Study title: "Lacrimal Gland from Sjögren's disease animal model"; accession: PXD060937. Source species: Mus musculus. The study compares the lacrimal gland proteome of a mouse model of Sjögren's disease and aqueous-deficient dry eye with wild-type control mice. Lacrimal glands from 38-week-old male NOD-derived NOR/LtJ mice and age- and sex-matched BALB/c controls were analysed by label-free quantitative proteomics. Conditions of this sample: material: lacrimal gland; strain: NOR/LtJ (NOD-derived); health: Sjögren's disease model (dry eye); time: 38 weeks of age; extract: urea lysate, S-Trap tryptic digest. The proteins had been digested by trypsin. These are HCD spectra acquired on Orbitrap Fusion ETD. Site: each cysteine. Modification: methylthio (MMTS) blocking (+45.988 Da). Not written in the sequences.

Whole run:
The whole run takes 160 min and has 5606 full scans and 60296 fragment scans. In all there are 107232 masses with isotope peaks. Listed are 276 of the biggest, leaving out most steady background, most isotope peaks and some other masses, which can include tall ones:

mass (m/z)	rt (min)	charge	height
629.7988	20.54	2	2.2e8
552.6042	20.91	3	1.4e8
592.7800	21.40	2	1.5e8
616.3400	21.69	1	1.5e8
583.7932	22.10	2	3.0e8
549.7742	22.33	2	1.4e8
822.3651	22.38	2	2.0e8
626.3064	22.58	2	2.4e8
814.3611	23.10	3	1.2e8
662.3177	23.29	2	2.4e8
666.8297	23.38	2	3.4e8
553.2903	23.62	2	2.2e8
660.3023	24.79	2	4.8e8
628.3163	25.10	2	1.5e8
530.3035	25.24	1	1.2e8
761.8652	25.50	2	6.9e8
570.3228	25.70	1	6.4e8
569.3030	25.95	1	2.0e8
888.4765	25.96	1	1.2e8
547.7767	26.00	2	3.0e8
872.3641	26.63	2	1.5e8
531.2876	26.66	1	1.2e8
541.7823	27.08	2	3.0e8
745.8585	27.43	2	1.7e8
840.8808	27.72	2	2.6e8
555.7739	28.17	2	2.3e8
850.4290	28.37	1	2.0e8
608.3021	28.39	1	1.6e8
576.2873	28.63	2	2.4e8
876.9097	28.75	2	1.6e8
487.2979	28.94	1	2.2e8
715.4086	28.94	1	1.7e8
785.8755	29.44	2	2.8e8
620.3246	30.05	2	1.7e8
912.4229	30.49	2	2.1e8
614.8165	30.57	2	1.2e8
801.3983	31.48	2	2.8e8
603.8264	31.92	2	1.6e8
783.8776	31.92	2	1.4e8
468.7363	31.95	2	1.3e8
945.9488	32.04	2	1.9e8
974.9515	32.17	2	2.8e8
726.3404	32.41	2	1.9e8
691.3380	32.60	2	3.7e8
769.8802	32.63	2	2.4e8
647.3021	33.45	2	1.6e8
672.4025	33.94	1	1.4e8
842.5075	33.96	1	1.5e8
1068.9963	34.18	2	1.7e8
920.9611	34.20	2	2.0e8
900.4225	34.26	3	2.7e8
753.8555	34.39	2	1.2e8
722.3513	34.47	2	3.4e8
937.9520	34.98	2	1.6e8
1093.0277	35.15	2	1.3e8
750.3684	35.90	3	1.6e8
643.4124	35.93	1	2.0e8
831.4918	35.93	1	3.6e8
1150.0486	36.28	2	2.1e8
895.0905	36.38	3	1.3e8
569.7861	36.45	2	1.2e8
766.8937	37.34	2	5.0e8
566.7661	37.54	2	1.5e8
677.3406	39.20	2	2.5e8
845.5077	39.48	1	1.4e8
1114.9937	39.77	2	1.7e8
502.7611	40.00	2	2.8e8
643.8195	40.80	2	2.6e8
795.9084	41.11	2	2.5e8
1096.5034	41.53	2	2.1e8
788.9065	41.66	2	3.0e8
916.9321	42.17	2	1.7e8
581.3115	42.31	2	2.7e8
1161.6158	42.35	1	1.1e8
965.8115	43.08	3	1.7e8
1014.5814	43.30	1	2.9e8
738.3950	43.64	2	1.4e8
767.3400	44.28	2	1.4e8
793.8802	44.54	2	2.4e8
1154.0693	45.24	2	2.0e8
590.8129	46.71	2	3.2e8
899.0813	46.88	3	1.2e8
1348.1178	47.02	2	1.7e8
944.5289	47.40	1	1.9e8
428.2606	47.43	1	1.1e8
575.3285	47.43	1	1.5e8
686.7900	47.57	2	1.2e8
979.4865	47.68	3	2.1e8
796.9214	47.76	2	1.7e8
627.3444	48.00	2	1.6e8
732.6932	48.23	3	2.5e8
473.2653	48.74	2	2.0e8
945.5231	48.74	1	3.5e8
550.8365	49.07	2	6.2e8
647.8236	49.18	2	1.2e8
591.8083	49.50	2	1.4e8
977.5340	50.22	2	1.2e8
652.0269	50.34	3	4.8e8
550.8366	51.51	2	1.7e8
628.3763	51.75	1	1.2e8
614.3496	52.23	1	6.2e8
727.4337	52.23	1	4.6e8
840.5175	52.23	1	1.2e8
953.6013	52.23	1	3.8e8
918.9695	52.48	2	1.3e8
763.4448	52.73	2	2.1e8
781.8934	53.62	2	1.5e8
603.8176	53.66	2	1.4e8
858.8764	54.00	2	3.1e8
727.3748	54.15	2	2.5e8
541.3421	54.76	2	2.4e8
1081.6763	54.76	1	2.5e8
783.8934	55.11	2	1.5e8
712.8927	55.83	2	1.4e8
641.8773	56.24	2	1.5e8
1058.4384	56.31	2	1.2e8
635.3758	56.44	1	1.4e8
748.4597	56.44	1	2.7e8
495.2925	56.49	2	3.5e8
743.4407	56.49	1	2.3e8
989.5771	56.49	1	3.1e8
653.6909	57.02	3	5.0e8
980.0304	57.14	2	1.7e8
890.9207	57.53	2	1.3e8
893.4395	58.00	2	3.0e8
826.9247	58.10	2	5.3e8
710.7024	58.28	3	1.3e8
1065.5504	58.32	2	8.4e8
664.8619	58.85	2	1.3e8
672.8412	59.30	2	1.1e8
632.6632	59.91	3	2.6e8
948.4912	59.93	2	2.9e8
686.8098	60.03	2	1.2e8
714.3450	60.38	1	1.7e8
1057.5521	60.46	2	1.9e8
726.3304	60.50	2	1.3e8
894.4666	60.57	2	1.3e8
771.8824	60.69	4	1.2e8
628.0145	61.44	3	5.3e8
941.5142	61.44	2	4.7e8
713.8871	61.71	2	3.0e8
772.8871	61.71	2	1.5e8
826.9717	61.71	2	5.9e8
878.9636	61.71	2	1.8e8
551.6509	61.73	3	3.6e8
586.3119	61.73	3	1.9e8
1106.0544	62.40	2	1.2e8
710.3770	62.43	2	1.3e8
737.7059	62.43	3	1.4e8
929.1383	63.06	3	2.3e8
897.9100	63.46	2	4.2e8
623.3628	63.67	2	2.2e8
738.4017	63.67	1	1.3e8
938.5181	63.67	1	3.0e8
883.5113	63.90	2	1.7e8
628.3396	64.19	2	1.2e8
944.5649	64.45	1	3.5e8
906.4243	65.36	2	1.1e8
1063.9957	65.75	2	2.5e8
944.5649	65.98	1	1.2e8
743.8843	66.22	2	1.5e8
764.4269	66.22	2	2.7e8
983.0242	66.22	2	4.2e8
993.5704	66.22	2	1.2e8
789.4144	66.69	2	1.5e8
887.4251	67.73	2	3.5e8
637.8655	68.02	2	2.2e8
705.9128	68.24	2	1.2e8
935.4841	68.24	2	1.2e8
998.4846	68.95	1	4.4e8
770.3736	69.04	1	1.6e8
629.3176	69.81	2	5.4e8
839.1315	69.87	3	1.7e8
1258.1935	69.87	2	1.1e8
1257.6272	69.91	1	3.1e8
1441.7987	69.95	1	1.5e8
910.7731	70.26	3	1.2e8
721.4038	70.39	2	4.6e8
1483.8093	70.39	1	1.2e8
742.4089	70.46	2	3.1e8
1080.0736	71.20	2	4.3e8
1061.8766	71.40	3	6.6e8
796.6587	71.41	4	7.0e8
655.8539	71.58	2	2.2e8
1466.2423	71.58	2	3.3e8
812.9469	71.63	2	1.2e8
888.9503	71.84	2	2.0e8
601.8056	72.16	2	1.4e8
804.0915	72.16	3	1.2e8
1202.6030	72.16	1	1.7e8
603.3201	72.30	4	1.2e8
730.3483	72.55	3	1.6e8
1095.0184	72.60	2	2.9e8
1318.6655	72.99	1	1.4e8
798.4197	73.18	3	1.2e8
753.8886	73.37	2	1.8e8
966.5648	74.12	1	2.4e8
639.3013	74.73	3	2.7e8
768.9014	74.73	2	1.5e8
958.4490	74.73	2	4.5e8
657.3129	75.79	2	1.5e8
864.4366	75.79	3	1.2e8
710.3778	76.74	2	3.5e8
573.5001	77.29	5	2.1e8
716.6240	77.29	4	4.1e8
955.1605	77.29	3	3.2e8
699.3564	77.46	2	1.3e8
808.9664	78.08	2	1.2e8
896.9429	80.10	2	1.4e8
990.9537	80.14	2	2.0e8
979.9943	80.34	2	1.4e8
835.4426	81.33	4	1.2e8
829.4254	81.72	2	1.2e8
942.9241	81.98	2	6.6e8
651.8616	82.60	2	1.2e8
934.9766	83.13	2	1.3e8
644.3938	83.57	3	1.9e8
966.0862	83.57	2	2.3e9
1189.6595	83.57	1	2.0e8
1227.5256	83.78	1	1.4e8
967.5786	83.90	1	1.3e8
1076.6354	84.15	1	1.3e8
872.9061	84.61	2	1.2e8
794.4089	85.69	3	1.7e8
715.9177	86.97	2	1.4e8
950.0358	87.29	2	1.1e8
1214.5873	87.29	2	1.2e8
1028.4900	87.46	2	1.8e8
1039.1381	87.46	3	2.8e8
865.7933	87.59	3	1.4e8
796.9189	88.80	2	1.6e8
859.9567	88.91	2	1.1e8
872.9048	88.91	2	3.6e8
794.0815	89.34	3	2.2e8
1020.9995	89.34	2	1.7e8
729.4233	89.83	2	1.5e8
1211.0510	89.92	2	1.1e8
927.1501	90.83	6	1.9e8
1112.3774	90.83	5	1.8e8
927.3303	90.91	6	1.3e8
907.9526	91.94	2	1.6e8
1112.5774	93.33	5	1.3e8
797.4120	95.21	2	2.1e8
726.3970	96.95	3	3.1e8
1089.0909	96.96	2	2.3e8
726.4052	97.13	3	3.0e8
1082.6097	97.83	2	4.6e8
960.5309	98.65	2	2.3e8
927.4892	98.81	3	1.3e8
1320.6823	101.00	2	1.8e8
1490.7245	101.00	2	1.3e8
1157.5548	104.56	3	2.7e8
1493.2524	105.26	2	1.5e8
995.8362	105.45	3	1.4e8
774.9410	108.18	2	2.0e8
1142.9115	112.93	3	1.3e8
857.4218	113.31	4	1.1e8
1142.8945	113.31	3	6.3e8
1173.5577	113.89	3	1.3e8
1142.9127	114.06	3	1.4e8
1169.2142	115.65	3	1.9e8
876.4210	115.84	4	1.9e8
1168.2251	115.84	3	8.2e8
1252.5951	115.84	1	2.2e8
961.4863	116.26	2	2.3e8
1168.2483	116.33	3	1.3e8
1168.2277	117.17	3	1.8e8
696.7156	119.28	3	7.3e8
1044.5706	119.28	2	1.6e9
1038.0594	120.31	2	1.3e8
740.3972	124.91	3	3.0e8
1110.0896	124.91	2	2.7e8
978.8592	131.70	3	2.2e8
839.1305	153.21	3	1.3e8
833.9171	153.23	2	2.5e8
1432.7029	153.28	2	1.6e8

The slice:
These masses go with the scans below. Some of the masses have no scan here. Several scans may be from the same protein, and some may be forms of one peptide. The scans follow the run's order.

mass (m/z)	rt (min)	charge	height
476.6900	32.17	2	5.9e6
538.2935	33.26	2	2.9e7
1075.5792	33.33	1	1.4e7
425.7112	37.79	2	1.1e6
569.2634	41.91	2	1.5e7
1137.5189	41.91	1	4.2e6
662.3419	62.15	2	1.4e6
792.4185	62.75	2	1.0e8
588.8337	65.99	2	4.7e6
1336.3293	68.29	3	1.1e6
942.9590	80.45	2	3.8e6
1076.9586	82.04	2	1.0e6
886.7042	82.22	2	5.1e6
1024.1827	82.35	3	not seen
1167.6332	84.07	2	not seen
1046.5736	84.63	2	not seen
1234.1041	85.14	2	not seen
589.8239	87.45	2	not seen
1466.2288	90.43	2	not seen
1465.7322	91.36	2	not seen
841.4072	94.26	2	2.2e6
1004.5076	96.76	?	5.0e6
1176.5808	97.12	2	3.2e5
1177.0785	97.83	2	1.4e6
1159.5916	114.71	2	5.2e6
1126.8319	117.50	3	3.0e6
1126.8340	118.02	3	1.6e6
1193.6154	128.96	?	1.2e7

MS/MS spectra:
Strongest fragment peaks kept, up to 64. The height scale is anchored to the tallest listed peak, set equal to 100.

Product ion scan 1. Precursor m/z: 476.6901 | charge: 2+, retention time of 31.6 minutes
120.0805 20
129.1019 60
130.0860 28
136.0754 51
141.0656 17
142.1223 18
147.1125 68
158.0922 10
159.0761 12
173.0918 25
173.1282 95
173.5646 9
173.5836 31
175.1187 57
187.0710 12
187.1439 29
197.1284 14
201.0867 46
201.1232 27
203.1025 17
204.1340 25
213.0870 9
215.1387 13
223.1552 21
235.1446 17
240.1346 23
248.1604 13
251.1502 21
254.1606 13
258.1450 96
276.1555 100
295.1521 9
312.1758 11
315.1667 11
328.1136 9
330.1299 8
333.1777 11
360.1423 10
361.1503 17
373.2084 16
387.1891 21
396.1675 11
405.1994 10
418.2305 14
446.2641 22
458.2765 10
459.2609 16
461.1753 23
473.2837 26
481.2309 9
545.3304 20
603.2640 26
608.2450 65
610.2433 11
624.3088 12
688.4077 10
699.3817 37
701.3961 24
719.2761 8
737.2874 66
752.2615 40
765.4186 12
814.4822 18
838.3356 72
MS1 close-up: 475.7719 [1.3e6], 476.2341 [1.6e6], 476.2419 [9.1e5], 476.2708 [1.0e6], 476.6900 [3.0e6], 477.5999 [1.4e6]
Interpretation: SICPDDEK
How sure: very strong, 98%
Other possibilities: none in contention
Fragment ions: y2 276.1555, y2-H2O 258.1450, a2 173.1282, y1 147.1125, y1-H2O 129.1019, y6 752.2615, y1-NH3 130.0860, b2 201.1232, y5 603.2640, int. ICP 360.1423, int. PDD 328.1136
Apparently also in the isolation window: ITEFCHR/2 at m/z 476.21, with y1 175.1187, b2 215.1387, y2 312.1758, y3 461.1753, y4 608.2450, y5 737.2874, y6 838.3356

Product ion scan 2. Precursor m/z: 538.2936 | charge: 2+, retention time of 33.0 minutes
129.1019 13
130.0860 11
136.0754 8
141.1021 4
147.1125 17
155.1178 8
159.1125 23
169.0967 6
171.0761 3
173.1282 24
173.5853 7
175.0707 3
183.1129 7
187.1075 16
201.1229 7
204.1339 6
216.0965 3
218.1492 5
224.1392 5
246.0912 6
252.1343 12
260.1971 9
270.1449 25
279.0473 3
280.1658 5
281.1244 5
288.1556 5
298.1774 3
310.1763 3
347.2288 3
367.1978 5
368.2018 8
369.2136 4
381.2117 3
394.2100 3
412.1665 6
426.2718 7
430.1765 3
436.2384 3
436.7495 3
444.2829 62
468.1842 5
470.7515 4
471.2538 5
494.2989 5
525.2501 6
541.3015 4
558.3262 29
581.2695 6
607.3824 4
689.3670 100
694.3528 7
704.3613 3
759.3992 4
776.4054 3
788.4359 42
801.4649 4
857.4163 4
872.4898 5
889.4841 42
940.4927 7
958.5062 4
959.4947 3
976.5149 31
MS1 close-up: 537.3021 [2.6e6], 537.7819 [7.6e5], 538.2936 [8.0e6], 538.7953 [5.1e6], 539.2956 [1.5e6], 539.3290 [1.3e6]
Interpretation: VSTVMNPSIK
How sure: very strong, 99%
Other possibilities: none in contention
Fragment ions: y6 689.3670, y4 444.2829, y8 889.4841, y7 788.4359, y9 976.5149, y5 558.3262, b3-H2O 270.1449, int. TV-CO 173.1282, a2 159.1125, y1 147.1125, b2 187.1075, y1-H2O 129.1019, y1-NH3 130.0860, y2 260.1971, int. TV-H2O 183.1129, int. TV 201.1229, y4-H2O 426.2718, b2-H2O 169.0967, int. MN 246.0912, int. PSI-H2O 280.1658, b3 288.1556, y9-H2O 958.5062, y5-NH3 541.3015, b4-H2O 369.2136, y9-NH3 959.4947, int. PSI 298.1774, y3 347.2288, int. MNPS 430.1765, y8-H2O^2+ 436.2384

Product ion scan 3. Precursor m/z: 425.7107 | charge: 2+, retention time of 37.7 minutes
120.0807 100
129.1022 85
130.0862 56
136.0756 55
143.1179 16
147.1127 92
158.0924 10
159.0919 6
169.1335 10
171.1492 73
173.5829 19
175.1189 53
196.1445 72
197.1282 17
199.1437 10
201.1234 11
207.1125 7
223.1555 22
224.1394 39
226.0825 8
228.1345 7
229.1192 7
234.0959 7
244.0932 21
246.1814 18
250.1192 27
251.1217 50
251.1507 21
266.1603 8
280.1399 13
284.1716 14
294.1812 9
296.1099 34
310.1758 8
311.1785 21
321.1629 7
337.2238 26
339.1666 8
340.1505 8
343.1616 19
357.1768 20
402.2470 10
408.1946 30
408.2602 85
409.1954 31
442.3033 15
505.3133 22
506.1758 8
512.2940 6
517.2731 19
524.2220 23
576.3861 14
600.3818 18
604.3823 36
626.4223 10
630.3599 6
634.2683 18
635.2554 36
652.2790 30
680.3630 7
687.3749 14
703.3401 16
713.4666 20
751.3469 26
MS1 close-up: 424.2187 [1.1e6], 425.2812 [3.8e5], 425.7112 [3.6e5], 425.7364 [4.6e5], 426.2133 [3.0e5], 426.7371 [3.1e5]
Interpretation: VVQDLCK
How sure: very strong, 99%
Other possibilities: none in contention
Fragment ions: y1 147.1127, y1-H2O 129.1022, a2 171.1492, y1-NH3 130.0862, y5-NH3 635.2554, y2 296.1099, y3 409.1954, y5 652.2790, y6 751.3469, y4 524.2220, int. QDL 357.1768, int. VQD 343.1616, y5-H2O 634.2683, b2 199.1437, int. QDLC 506.1758, b3-NH3 310.1758

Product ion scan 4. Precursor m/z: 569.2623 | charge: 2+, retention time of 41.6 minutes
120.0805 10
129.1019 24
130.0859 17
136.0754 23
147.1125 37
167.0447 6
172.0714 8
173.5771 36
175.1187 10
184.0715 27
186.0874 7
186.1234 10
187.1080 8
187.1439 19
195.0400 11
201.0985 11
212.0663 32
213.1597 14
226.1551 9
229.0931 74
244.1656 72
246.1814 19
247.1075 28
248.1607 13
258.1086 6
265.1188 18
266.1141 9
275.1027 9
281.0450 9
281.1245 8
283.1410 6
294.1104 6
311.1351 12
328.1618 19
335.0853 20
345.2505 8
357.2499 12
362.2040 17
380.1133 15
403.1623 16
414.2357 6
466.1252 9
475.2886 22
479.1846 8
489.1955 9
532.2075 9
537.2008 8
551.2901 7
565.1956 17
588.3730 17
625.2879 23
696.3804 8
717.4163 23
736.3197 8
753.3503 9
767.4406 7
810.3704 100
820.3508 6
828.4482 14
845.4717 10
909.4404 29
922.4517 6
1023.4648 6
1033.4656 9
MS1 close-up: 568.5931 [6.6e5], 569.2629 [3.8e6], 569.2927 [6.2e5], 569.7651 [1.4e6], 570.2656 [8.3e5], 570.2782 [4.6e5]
Interpretation: NNVGQCMVVK
How sure: very strong, 99%
Other possibilities: none in contention
Fragment ions: y7 810.3704, b2 229.0931, y1 147.1125, b2-NH3 212.0663, y8 909.4404, y1-H2O 129.1019, y5 625.2879, int. GQC 335.0853, y2 246.1814, b3 328.1618, y1-NH3 130.0859, int. CMV 380.1133, b3-NH3 311.1351, a2 201.0985, int. GQCM 466.1252, y6 753.3503, y3 345.2505, y6-NH3 736.3197, int. CMVV 479.1846, y9 1023.4648

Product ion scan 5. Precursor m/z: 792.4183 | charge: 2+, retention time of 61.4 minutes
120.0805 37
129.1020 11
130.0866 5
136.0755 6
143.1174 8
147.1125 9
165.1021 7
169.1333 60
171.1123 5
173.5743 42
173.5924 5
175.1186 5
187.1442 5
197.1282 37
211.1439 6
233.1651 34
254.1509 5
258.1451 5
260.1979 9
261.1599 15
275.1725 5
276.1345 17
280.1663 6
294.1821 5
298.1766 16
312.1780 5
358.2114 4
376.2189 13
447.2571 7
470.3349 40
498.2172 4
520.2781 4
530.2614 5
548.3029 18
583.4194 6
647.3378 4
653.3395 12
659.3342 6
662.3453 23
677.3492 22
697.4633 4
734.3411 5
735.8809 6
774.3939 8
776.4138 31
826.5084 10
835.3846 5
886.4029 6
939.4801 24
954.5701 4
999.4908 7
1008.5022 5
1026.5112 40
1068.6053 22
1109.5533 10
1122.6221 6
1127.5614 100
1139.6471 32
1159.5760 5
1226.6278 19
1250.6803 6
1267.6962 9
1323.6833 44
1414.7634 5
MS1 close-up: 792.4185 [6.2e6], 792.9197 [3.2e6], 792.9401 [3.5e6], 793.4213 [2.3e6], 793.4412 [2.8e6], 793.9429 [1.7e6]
Interpretation: IFPVTSYVETATQK
How sure: very strong, 99%
Other possibilities: none in contention
Fragment ions: y10 1127.5614, int. PV-CO 169.1333, y12 1323.6833, y9 1026.5112, immonium F 120.0805, int. PV 197.1282, a2 233.1651, y7 776.4138, y8 939.4801, y12^2+ 662.3453, y6 677.3492, y11 1226.6278, y5 548.3029, int. PVT 298.1766, b2 261.1599, y3 376.2189, y12-H2O^2+ 653.3395, y1-H2O 129.1020, y10-H2O 1109.5533, y1 147.1125, y4 447.2571, immonium Y 136.0755, y13^2+ 735.8809, y6-H2O 659.3342, int. PVT-H2O 280.1663, y9-H2O 1008.5022, y2 275.1725, y1-NH3 130.0866, y2-NH3 258.1451, b3 358.2114, int. PVTSYV 647.3378

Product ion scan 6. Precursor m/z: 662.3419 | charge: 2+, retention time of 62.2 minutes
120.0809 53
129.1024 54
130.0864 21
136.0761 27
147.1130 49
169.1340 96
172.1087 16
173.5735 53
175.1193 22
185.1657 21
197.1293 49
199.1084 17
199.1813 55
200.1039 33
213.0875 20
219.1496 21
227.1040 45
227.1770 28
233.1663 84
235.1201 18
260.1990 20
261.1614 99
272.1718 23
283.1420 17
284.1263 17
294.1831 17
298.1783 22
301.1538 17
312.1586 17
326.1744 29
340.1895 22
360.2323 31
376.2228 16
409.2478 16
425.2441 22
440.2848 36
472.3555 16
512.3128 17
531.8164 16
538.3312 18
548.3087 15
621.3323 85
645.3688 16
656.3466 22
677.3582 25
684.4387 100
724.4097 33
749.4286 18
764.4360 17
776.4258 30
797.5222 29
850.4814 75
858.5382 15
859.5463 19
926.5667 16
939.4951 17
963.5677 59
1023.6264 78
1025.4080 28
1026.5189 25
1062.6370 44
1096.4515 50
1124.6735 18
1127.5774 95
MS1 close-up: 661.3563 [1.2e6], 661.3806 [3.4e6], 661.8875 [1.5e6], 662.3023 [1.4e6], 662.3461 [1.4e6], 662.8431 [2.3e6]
Against scan 5, this peptide measures about 260.15 Da lighter. Recurring here: scan 5's y1, y3, y5, y6, y7, y8, y9 and y10.
Interpretation: PVTSYVETATQK
How sure: very strong, 99%
Other possibilities: none in contention
Fragment ions: a2 169.1340, y10 1127.5774, y1-H2O 129.1024, y1 147.1130, b2 197.1293, y7 776.4258, immonium Y 136.0761, y6 677.3582, y9 1026.5189, b3 298.1783, y1-NH3 130.0864, int. ATQ-H2O 283.1420, y8 939.4951, int. ATQ 301.1538, y3 376.2228, y5 548.3087

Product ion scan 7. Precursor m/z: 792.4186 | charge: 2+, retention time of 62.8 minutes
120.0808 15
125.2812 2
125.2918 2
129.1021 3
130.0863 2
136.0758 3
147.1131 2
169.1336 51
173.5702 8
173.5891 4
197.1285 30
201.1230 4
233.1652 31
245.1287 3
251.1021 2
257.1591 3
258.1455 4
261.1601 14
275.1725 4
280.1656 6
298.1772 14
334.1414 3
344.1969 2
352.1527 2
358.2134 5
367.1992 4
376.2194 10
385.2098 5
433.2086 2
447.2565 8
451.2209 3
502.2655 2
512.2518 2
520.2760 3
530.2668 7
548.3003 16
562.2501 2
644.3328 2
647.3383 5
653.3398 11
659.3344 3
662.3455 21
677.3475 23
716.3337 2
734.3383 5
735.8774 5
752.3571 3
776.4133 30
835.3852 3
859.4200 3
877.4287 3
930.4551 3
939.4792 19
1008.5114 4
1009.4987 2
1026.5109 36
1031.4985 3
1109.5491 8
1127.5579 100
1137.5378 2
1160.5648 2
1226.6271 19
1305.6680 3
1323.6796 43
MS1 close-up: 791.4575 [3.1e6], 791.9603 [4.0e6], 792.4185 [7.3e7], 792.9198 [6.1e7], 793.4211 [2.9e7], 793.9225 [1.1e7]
The same precursor as scan 5. The peaks in common include scan 5's y7, y8, y9, y10, y11, y12, y12^2+ and y13^2+.
Interpretation: IFPVTSYVETATQK
How sure: very strong, 99%
Other possibilities: none in contention
Fragment ions: y10 1127.5579, int. PV-CO 169.1336, y12 1323.6796, y9 1026.5109, a2 233.1652, int. PV 197.1285, y7 776.4133, y6 677.3475, y12^2+ 662.3455, y11 1226.6271, y8 939.4792, y5 548.3003, immonium F 120.0808, b2 261.1601, int. PVT 298.1772, y12-H2O^2+ 653.3398, y3 376.2194, y4 447.2565, y10-H2O 1109.5491, int. PVT-H2O 280.1656, int. PVTS 385.2098, y13^2+ 735.8774, int. PVTSYV 647.3383, b3 358.2134, y2-NH3 258.1455, y2 275.1725, int. VT 201.1230, y12-H2O 1305.6680, int. FP 245.1287, int. TSY-H2O 334.1414, immonium Y 136.0758, y1-H2O 129.1021, y6-H2O 659.3344, int. VTSY 451.2209, y2-H2O 257.1591, y1 147.1131, int. TSY 352.1527, int. FPV 344.1969, int. SY 251.1021, y1-NH3 130.0863

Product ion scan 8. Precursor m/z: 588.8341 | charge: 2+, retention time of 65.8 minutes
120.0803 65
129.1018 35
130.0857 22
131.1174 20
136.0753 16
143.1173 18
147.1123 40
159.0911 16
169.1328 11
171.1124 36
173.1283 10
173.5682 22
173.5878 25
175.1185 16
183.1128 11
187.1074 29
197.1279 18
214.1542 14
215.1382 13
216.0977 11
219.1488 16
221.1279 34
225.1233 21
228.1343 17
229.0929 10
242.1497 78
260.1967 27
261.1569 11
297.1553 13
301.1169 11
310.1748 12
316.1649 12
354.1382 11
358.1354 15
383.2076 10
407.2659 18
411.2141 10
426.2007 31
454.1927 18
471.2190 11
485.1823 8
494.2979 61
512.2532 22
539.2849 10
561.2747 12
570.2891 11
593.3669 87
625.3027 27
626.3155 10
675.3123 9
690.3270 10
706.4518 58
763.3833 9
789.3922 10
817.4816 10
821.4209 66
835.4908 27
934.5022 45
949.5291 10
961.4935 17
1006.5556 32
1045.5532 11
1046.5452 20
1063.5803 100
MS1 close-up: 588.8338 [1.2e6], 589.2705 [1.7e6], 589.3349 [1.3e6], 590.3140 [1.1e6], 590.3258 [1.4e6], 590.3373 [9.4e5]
Interpretation: LGGNEIVSFLK
How sure: very strong, 99%
Other possibilities: none in contention
Fragment ions: y10 1063.5803, y5 593.3669, immonium F 120.0803, y4 494.2979, y6 706.4518, y1 147.1123, b2 171.1124, y1-H2O 129.1018, y9 1006.5556, int. VS 187.1074, y2 260.1967, y7 835.4908, y1-NH3 130.0857, y10-NH3 1046.5452, b5-NH3 454.1927, y3 407.2659, a2 143.1173, b3 228.1343, int. GGNE 358.1354, b5 471.2190, y8 949.5291, y7-H2O 817.4816, int. GGN 229.0929

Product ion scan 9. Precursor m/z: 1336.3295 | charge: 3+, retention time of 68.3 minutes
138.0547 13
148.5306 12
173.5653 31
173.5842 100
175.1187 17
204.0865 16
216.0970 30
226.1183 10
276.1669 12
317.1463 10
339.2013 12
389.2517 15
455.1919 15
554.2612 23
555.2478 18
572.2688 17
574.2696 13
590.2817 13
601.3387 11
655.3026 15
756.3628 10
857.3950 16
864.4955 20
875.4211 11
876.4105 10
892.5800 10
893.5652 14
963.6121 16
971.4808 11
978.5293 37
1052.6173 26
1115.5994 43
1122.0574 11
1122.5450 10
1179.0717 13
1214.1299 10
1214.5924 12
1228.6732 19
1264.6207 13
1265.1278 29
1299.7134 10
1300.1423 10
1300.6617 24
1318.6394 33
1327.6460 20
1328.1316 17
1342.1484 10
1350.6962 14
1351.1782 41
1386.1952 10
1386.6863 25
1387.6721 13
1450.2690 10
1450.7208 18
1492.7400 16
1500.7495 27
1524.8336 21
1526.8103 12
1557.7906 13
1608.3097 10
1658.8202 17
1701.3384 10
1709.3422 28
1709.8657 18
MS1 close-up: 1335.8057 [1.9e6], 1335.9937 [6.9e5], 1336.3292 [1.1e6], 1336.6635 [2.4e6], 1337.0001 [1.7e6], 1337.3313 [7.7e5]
Interpretation: TNTSSVTTTITQATATANTANTEN[Deamidated]SPQALHNSQFLLTR
How sure: weak, 45%
Other possibilities: TNTSSVTTTITQATATANTAN[Deamidated]TENSPQALHNSQFLLTR [very weak, 35%]
Fragment ions (best match): y9 1115.5994, y25^2+ 1351.1782, y8 978.5293, b2 216.0970, y23^2+ 1265.1278, y32^2+ 1709.3422, y26^2+ 1386.6863, y24^2+ 1300.6617, y13 1524.8336, y7 864.4955, y10 1228.6732, y15-NH3 1709.8657, y27^2+ 1450.7208, b6-H2O 572.2688, y31^2+ 1658.8202, y1 175.1187, y28-NH3^2+ 1492.7400, y3 389.2517, b6 590.2817, y29^2+ 1557.7906, y21^2+ 1179.0717, y2 276.1669, y22^2+ 1214.5924, y20^2+ 1122.0574, b9-H2O 875.4211, b3 317.1463, b9-NH3 876.4105, y25-H2O^2+ 1342.1484, y11 1299.7134, y30^2+ 1608.3097, int. PQ 226.1183

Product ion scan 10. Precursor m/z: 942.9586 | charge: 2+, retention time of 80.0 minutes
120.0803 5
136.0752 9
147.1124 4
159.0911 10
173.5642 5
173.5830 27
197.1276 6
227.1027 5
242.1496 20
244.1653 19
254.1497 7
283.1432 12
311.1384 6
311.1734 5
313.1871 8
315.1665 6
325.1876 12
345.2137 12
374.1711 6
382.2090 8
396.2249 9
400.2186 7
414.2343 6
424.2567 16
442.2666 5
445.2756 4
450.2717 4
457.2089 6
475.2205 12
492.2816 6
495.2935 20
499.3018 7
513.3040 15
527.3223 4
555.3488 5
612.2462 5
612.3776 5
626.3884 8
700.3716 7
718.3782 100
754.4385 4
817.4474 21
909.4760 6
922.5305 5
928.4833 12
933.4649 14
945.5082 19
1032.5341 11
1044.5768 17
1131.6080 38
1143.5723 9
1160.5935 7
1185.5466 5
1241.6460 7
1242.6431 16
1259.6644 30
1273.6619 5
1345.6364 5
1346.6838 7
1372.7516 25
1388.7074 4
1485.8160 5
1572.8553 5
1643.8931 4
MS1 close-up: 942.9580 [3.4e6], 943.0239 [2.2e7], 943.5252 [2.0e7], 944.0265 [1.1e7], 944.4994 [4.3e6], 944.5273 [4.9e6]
Interpretation: YFWDIQVSDNTALQGK
How sure: very strong, 99%
Other possibilities: none in contention
Fragment ions: y9 933.4649, a2 283.1432, y10 1032.5341, immonium W 159.0911, immonium Y 136.0752, y11-NH3 1143.5723, y11 1160.5935, y3-NH3 315.1665, b2 311.1384, y12 1273.6619, b4 612.2462, immonium F 120.0803, y13 1388.7074, y1 147.1124, y4 445.2756

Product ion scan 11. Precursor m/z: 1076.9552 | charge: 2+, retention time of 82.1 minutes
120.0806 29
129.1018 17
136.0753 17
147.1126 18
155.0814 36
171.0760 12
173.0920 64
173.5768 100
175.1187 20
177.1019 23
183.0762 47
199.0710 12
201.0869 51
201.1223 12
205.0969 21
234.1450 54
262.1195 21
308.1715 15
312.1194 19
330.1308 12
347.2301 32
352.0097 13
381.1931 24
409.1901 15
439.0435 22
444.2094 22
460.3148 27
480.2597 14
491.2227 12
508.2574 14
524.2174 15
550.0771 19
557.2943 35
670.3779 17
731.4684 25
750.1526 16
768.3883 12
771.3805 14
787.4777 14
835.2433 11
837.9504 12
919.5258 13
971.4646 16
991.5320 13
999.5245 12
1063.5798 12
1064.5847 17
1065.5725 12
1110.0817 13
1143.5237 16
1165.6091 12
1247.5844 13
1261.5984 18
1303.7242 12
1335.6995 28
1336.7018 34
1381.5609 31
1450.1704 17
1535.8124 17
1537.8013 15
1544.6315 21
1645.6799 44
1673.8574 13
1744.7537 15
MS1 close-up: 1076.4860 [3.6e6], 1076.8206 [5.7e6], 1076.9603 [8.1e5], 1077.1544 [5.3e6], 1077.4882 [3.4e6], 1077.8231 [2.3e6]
Interpretation: none found

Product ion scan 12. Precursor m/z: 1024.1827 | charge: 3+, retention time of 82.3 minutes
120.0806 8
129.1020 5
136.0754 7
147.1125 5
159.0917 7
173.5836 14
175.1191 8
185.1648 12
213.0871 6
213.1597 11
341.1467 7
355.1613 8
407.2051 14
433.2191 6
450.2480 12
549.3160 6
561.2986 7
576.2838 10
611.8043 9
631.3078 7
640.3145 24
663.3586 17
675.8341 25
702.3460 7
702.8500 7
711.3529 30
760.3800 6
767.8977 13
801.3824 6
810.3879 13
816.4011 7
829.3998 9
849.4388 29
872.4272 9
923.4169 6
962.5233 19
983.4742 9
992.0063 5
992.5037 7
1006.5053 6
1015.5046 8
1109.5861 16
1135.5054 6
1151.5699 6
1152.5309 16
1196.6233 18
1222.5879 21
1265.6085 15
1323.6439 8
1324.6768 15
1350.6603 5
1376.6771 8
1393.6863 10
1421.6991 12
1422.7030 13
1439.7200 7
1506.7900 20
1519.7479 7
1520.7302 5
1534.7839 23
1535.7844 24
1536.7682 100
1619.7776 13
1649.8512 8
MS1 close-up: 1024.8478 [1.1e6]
Interpretation: SYRPGPGGGPGPAAGAALPDQSFLWNVFQR
How sure: very strong, 99%
Other possibilities: none in contention
Fragment ions: y12 1536.7682, b17^2+ 711.3529, y6 849.4388, b16^2+ 675.8341, b15^2+ 640.3145, b18 isotope 1535.7844, b18 1534.7839, a18 1506.7900, y7 962.5233, y9 1196.6233, y5 663.3586, y8 1109.5861, y10 1324.6768, b3 407.2051, b17 isotope 1422.7030, b18^2+ 767.8977, b17 1421.6991, y3 450.2480, b13^2+ 576.2838, b14^2+ 611.8043, b11 983.4742, b9 829.3998, y1 175.1191, immonium F 120.0806, y13 1649.8512, immonium W 159.0917, int. PDQ 341.1467, y11 1439.7200, immonium Y 136.0754, b17-H2O^2+ isotope 702.8500, b15-H2O^2+ 631.3078, b17-H2O^2+ 702.3460, y12-NH3 1519.7479, y3-NH3 433.2191, b13 1151.5699, int. PD 213.0871, y4 549.3160, y12-NH3^2+ 760.3800, b16 1350.6603

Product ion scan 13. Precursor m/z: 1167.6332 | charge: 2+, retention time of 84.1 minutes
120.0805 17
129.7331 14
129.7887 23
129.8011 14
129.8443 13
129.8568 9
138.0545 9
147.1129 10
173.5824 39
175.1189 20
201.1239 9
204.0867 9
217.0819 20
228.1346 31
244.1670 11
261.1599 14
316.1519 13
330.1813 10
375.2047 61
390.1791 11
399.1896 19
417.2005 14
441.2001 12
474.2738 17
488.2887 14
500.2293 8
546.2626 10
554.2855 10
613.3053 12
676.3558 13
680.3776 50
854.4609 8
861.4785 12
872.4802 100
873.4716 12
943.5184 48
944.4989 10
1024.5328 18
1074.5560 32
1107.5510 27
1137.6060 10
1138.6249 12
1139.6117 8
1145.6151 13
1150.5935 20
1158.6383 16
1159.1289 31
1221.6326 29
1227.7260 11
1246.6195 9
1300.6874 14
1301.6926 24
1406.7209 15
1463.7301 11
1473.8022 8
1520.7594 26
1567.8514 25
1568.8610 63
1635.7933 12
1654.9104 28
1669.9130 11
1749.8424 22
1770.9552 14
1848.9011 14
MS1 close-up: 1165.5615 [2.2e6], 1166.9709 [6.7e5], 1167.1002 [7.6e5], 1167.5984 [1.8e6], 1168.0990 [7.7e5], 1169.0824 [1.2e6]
Interpretation: GANFITQILLRPGASDLTGSFR
How sure: weak, 60%
Other possibilities: none in contention
Fragment ions: y6 680.3776, precursor-NH3^2+ 1159.1289, b16 1654.9104, y11 1107.5510, y1 175.1189, immonium F 120.0805, precursor-H2O^2+ 1158.6383, b4 390.1791, b11 1227.7260, y11^2+ 554.2855, y12-NH3 1246.6195
Apparently also in the isolation window: SEVTFTTPAVYIYTSGTTGLPK/2 at m/z 1167.10, with y1 147.1129, b2 217.0819, y2 244.1670, b3 316.1519, b4 417.2005, y9 861.4785, y10 1024.5328, y12 1300.6874, y15 1567.8514

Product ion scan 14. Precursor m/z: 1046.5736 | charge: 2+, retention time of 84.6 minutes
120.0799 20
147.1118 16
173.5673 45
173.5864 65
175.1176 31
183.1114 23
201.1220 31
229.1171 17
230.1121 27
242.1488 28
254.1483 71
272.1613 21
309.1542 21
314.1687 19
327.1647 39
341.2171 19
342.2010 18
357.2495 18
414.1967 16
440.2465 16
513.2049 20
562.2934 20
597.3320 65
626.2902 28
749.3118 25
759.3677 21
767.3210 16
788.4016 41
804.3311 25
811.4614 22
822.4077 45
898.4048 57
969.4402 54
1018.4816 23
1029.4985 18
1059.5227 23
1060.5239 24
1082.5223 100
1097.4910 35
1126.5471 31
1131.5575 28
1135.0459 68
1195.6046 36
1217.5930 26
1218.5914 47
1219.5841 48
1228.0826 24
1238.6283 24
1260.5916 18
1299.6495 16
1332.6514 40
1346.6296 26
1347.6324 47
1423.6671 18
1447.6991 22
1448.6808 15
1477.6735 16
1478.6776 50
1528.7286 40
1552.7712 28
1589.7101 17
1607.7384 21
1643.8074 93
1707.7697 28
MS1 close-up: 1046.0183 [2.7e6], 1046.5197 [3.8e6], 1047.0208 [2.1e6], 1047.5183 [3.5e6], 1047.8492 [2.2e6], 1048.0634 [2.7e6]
Interpretation: LAEIISNILNEQESLIHR
How sure: weak, 60%
Other possibilities: none in contention
Fragment ions: y1 175.1176, y10 1238.6283, b3 314.1687

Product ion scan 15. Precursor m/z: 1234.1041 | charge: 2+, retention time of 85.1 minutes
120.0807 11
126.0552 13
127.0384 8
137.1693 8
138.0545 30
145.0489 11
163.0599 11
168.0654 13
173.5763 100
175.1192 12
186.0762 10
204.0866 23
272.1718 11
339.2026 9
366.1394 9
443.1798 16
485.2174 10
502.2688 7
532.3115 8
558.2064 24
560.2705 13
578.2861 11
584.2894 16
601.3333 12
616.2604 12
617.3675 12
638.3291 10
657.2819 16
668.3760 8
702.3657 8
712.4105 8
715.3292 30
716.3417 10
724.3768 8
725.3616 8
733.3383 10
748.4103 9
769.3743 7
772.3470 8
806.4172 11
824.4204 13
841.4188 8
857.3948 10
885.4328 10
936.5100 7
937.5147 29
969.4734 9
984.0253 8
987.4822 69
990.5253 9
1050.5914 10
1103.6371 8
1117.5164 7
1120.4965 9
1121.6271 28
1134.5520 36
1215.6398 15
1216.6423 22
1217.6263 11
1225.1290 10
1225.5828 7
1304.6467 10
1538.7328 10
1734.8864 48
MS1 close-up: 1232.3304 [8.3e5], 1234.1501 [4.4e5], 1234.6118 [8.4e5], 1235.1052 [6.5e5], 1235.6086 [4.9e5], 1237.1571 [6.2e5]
Interpretation: GVGMGMTVPVSFAVFPNEDGSLQK
How sure: strong, 90%
Other possibilities: none in contention
Fragment ions: y9 987.4822, y16 1734.8864, y10 1134.5520, b8-H2O 715.3292, b7-H2O 616.2604, int. PVSFAV 601.3333, immonium F 120.0807, y12 1304.6467, y14 1538.7328, b8 733.3383, y9-H2O 969.4734, y5 532.3115, y10-NH3 1117.5164, precursor-NH3^2+ 1225.5828, int. PVSFA 502.2688

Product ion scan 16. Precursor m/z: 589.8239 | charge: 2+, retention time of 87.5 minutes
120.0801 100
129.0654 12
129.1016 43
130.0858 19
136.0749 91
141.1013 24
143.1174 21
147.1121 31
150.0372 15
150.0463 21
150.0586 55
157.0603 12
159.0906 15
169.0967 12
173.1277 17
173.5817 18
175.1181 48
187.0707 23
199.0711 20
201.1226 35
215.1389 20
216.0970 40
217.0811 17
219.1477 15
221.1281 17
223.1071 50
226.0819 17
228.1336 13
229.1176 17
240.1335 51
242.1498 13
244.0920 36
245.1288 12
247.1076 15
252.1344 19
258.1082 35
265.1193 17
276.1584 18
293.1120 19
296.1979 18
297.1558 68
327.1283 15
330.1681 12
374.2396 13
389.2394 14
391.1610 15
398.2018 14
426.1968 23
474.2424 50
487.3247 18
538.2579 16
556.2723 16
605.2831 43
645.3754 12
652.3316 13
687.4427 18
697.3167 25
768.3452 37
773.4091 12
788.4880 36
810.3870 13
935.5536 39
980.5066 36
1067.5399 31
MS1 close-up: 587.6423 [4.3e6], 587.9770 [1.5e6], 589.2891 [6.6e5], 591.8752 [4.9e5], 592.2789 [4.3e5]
Interpretation: NEFTVTLQVK
How sure: very strong, 99%
Other possibilities: none in contention
Fragment ions: immonium F 120.0801, y1-H2O 129.1016, a2 216.0970, y8 935.5536, y7 788.4880, b2 244.0920, y1 147.1121, y1-NH3 130.0858, y6 687.4427, y4 487.3247, b2-H2O 226.0819, b3 391.1610, y3 374.2396

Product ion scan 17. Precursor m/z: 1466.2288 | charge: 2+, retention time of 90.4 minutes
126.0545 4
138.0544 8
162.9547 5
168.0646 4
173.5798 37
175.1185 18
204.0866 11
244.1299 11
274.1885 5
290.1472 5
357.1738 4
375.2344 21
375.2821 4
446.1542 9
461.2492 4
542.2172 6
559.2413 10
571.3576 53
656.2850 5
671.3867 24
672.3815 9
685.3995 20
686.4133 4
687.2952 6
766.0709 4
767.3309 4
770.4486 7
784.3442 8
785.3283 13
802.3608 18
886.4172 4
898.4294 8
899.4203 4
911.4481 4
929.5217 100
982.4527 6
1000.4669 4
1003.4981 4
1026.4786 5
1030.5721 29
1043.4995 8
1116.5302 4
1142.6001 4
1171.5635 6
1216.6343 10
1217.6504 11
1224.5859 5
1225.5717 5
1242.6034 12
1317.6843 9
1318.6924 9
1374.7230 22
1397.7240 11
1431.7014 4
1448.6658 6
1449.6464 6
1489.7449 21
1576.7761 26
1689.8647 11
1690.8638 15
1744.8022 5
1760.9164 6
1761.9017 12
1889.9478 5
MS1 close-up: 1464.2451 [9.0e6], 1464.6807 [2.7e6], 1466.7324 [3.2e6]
Interpretation: SGVISDNELQQALSN[Deamidated]GTWTPFNPVTVR
How sure: very strong, 99%
Other possibilities: none in contention
Fragment ions: y8 929.5217, y5 571.3576, y9 1030.5721, y14 1576.7761, y12 1374.7230, y13 1489.7449, y3 375.2344, y6 685.3995, y1 175.1185, b8 802.3608, y15 isotope 1690.8638, b8-NH3 785.3283, b12 1242.6034, y15 1689.8647, b3 244.1299, y11 isotope 1318.6924, y11 1317.6843, int. SDNE 446.1542, b10 1043.4995, b8-H2O 784.3442, b11 1171.5635, y16 1760.9164, b12-NH3 1225.5717, b7-NH3 656.2850, b12-H2O 1224.5859, y2 274.1885, b10-NH3 1026.4786

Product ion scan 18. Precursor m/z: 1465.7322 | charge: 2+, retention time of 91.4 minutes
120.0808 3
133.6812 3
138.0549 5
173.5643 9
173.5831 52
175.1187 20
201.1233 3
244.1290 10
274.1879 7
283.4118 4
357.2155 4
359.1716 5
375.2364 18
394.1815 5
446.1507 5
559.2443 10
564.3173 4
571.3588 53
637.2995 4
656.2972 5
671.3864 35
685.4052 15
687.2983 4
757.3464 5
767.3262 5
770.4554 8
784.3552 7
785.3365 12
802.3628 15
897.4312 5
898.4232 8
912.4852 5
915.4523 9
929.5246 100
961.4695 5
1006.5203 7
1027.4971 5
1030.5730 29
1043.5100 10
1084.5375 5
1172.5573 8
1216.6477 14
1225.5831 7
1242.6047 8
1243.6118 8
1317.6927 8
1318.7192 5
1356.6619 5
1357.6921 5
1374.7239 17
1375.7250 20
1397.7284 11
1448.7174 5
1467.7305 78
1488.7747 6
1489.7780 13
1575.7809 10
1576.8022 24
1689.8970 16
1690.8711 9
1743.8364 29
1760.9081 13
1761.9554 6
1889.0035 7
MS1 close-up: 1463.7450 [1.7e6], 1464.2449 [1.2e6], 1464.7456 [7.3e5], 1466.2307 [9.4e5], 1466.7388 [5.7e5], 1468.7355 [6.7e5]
Compared with scan 17, the neutral mass is about 0.99 Da lighter. Shared peaks include scan 17's y2, y3, y5, y6, y8, y9, y11 and y12. Moved by the same mass: that scan's y13 to 1488.7747, y14 to 1575.7809.
Interpretation: SGVISDNELQQALSNGTWTPFNPVTVR
How sure: very strong, 99%
Other possibilities: none in contention
Fragment ions: y8 929.5246, y5 571.3588, y9 1030.5730, y1 175.1187, y12 isotope 1375.7250, y3 375.2364, y12 1374.7239, y6 685.4052, b8 802.3628, y10 1216.6477, b8-NH3 785.3365, y14 1575.7809, b3 244.1290, b10 1043.5100, b9 915.4523, b9-NH3 898.4232, b12 isotope 1243.6118, y11 1317.6927, b12 1242.6047, b8-H2O 784.3552, b12-NH3 1225.5831, y2 274.1879, y13 1488.7747, y8-NH3 912.4852, int. SDNE 446.1507, y12-NH3 1357.6921, int. PFN 359.1716, b7-NH3 656.2972, b9-H2O 897.4312, b4 357.2155, int. IS 201.1233, immonium F 120.0808

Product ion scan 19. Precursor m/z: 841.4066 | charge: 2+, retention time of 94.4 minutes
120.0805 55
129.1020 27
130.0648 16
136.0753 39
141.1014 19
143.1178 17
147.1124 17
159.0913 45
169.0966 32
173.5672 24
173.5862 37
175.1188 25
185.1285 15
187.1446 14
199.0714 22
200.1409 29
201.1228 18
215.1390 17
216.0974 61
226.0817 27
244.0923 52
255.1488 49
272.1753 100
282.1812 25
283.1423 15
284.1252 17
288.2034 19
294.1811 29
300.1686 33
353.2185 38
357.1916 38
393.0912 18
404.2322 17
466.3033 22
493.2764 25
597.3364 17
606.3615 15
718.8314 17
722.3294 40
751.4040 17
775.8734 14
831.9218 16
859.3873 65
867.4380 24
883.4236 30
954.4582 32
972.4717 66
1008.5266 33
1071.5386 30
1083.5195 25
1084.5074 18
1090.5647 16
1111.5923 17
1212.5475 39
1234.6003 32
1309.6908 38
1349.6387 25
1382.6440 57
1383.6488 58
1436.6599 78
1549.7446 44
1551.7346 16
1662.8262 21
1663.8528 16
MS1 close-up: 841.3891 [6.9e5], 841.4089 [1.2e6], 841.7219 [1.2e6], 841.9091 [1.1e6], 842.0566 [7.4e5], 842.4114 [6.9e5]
Interpretation: WLGLEEACQLAQFK
How sure: very strong, 99%
Other possibilities: none in contention
Fragment ions: a2 272.1753, y12 isotope 1383.6488, y12 1382.6440, immonium F 120.0805, immonium W 159.0913, y10 1212.5475, b3 357.1916, b2 300.1686, y8 954.4582, y7 883.4236, y2 294.1811, y1-H2O 129.1020, y4 493.2764, y1 147.1124, y3-H2O 404.2322, y5 606.3615
Apparently also in the isolation window: NECDPALALLSDYVLHNSNTMR/3 at m/z 841.38, with y1 175.1188, b2 244.0923, b3 393.0912, y6 722.3294, y7 859.3873, y8 972.4717, y9 1071.5386, y10 1234.6003, y12 1436.6599, y13 1549.7446, y14 1662.8262

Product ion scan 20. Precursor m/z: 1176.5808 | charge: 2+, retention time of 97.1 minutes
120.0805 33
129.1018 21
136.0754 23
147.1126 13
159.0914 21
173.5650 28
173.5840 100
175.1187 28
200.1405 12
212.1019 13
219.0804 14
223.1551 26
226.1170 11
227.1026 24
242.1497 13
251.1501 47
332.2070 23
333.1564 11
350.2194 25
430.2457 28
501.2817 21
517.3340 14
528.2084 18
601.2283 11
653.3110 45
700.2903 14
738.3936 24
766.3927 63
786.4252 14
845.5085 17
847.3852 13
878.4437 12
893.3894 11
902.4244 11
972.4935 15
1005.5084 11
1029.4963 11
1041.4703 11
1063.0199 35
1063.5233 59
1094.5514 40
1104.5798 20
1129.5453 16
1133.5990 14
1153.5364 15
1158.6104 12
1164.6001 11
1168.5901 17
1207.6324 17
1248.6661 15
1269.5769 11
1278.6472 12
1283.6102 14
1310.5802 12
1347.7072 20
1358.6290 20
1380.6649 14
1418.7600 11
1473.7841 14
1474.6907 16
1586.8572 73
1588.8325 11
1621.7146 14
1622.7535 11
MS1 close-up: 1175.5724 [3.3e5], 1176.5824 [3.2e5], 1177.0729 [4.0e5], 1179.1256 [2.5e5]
Interpretation: NIPEWDHLDFIWGLDAPWK
How sure: strong, 90%
Other possibilities: none in contention
Fragment ions: y17^2+ isotope 1063.5233, y17^2+ 1063.0199, immonium F 120.0805, y3 430.2457, y4 501.2817, y1-H2O 129.1018, immonium W 159.0914, y8 972.4935, y7 786.4252, b11 1380.6649, y1 147.1126, a2 200.1405

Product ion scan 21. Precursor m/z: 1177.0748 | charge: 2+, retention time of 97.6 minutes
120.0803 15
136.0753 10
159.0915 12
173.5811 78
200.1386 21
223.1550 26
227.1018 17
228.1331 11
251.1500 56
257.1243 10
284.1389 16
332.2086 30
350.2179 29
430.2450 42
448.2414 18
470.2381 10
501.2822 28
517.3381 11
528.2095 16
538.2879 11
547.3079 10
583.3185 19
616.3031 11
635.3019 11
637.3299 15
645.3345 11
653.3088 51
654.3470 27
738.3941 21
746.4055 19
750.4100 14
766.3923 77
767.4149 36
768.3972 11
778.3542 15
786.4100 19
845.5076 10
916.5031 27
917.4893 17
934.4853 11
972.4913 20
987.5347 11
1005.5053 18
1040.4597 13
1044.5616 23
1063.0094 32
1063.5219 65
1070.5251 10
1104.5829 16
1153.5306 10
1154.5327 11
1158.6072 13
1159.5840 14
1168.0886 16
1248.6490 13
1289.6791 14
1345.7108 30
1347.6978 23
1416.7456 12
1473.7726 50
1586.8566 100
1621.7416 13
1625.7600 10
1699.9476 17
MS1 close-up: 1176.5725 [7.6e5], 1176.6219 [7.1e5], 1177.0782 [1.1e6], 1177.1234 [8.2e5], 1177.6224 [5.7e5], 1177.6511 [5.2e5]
Interpretation: NIPEWDHLDFIWGLDAPWK picked at isotope +1
How sure: moderate, 80%
Other possibilities: none in contention
Fragment ions: y3 430.2450, y17^2+ 1063.0094, y4 501.2822, a2 200.1386, y8 972.4913, y7 786.4100, immonium F 120.0803, immonium W 159.0915, y7-H2O 768.3972, b2 228.1331, y5 616.3031

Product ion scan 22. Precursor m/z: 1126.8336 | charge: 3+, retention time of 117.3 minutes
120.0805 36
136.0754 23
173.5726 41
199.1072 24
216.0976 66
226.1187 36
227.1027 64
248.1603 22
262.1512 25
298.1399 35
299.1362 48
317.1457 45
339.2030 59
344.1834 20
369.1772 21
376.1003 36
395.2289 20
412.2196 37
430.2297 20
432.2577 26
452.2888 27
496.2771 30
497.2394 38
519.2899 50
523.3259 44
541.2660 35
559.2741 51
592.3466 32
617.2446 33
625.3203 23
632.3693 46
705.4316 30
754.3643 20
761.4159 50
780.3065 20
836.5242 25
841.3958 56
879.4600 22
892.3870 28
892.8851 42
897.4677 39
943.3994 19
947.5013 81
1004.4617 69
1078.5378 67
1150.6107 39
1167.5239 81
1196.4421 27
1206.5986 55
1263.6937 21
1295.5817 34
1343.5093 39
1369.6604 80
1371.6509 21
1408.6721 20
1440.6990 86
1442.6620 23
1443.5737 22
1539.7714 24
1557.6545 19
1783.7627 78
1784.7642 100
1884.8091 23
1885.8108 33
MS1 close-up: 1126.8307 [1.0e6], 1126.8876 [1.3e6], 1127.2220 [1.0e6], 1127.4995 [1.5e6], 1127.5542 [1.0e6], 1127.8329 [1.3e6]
Interpretation: LCGGDDDAAGQFFPEAAQVAYQMWELSAVSR
How sure: strong, 90%
Other possibilities: none in contention
Fragment ions: y12 1440.6990, y8 947.5013, y11 1369.6604, y9 1078.5378, y10 1206.5986, y7 761.4159, y5 519.2899, y6 632.3693, b13 1343.5093, int. PEAAQ 497.2394, immonium F 120.0805, int. PEA 298.1399, b12 1196.4421, y4 432.2577, y2 262.1512, y13 1539.7714, immonium Y 136.0754, int. PEAA 369.1772
Apparently also in the isolation window: SQTLEPQILASILVTPECLQYYSEETFTK/3 at m/z 1126.56, with b2 216.0976, y2 248.1603, b3 317.1457, y3 395.2289, b4 430.2297, y4 496.2771, b5 559.2741, y5 625.3203, y6 754.3643, y7 841.3958, b8 897.4677, y8 1004.4617, y9 1167.5239, y10 1295.5817, y11 1408.6721, y12 1557.6545, y14 1783.7627, y15 1884.8091

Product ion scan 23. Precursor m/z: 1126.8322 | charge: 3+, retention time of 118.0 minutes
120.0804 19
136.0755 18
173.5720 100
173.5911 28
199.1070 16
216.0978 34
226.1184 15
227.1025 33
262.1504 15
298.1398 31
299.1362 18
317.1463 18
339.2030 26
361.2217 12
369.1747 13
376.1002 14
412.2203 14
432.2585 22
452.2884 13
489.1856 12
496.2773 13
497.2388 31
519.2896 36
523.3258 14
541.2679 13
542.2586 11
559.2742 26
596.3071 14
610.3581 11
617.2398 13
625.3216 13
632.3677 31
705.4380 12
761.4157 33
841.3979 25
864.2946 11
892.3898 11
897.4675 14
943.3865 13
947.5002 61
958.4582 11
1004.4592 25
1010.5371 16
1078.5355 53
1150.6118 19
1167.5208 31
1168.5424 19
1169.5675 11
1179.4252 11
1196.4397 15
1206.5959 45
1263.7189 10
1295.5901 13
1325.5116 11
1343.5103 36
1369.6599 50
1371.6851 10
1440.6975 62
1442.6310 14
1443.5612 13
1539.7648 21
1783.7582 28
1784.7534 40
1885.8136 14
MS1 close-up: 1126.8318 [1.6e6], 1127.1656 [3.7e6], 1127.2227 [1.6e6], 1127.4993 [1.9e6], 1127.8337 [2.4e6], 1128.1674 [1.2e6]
Same precursor as scan 22. Recurring here: scan 22's y6, y7, y8, y9, y10, y11, y12 and y13.
Interpretation: LCGGDDDAAGQFFPEAAQVAYQMWELSAVSR
How sure: very strong, 99%
Other possibilities: none in contention
Fragment ions: y12 1440.6975, y8 947.5002, y9 1078.5355, y11 1369.6599, y10 1206.5959, b13 1343.5103, y5 519.2896, y7 761.4157, int. PEA 298.1398, y6 632.3677, int. PEAAQ 497.2388, y4 432.2585, y13 1539.7648, immonium F 120.0804, immonium Y 136.0755, y2 262.1504, b12 1196.4397, int. PEAAQV 596.3071, int. PEAA 369.1747, y3 361.2217, b9 864.2946, b13-H2O 1325.5116, b12-NH3 1179.4252
Apparently also in the isolation window: SQTLEPQILASILVTPECLQYYSEETFTK/3 at m/z 1126.55, with b2 216.0978, b3 317.1463, y4 496.2773, b5 559.2742, y5 625.3216, y7 841.3979, b8 897.4675, y8 1004.4592, y9 1167.5208, y10 1295.5901, y14 1783.7582

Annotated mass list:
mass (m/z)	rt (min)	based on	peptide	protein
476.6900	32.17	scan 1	SICPDDEK	Sval2
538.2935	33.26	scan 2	VSTVMNPSIK	Sval2
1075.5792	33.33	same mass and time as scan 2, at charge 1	VSTVMNPSIK	Sval2
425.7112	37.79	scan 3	VVQDLCK	Etfa
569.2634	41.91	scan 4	NNVGQCMVVK	Sval2
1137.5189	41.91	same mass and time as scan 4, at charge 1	NNVGQCMVVK	Sval2
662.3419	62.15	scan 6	PVTSYVETATQK	Sval2
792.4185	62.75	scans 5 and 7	IFPVTSYVETATQK	Sval2
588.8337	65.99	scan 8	LGGNEIVSFLK	Dpm1
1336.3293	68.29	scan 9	TNTSSVTTTITQATATANTANTEN[Deamidated]SPQALHNSQFLLTR (only a guess)	Kcmf1, if the peptide is right
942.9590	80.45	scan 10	YFWDIQVSDNTALQGK	Sval2
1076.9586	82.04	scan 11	unknown	-
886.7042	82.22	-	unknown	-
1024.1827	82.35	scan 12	SYRPGPGGGPGPAAGAALPDQSFLWNVFQR	Pdcd6
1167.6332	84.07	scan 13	GANFITQILLRPGASDLTGSFR (uncertain)	Dpm1, if the peptide is right
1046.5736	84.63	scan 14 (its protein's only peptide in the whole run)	LAEIISNILNEQESLIHR (uncertain)	H2-DMb2, if the peptide is right (rests on one peptide)
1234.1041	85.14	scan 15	GVGMGMTVPVSFAVFPNEDGSLQK	Hebp1
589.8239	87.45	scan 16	NEFTVTLQVK	Sval2
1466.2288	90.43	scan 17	SGVISDNELQQALSN[Deamidated]GTWTPFNPVTVR	Pdcd6
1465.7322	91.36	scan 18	SGVISDNELQQALSNGTWTPFNPVTVR	Pdcd6
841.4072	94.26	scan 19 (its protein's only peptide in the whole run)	WLGLEEACQLAQFK	Nudt2 (rests on one peptide)
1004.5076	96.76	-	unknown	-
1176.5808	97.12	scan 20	NIPEWDHLDFIWGLDAPWK	Lipa
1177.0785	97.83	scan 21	NIPEWDHLDFIWGLDAPWK picked at isotope +1 (uncertain)	Lipa, if the peptide is right
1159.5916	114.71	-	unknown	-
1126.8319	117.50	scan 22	LCGGDDDAAGQFFPEAAQVAYQMWELSAVSR	Anxa6
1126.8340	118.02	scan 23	LCGGDDDAAGQFFPEAAQVAYQMWELSAVSR	Anxa6
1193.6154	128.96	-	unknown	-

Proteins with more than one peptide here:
- Scans 1, 2, 4, 5, 6, 7, 10 and 16: 7 peptides of Prolactin-induced protein (Sval2, Q99N75). These scans cover residues 49-78, 96-111 and 119-140 of its 144 residues.
- Scans 12, 17 and 18: 2 peptides of Programmed cell death protein 6 (Pdcd6, P12815). These scans cover residues 5-34 and 40-66 of its 191 residues.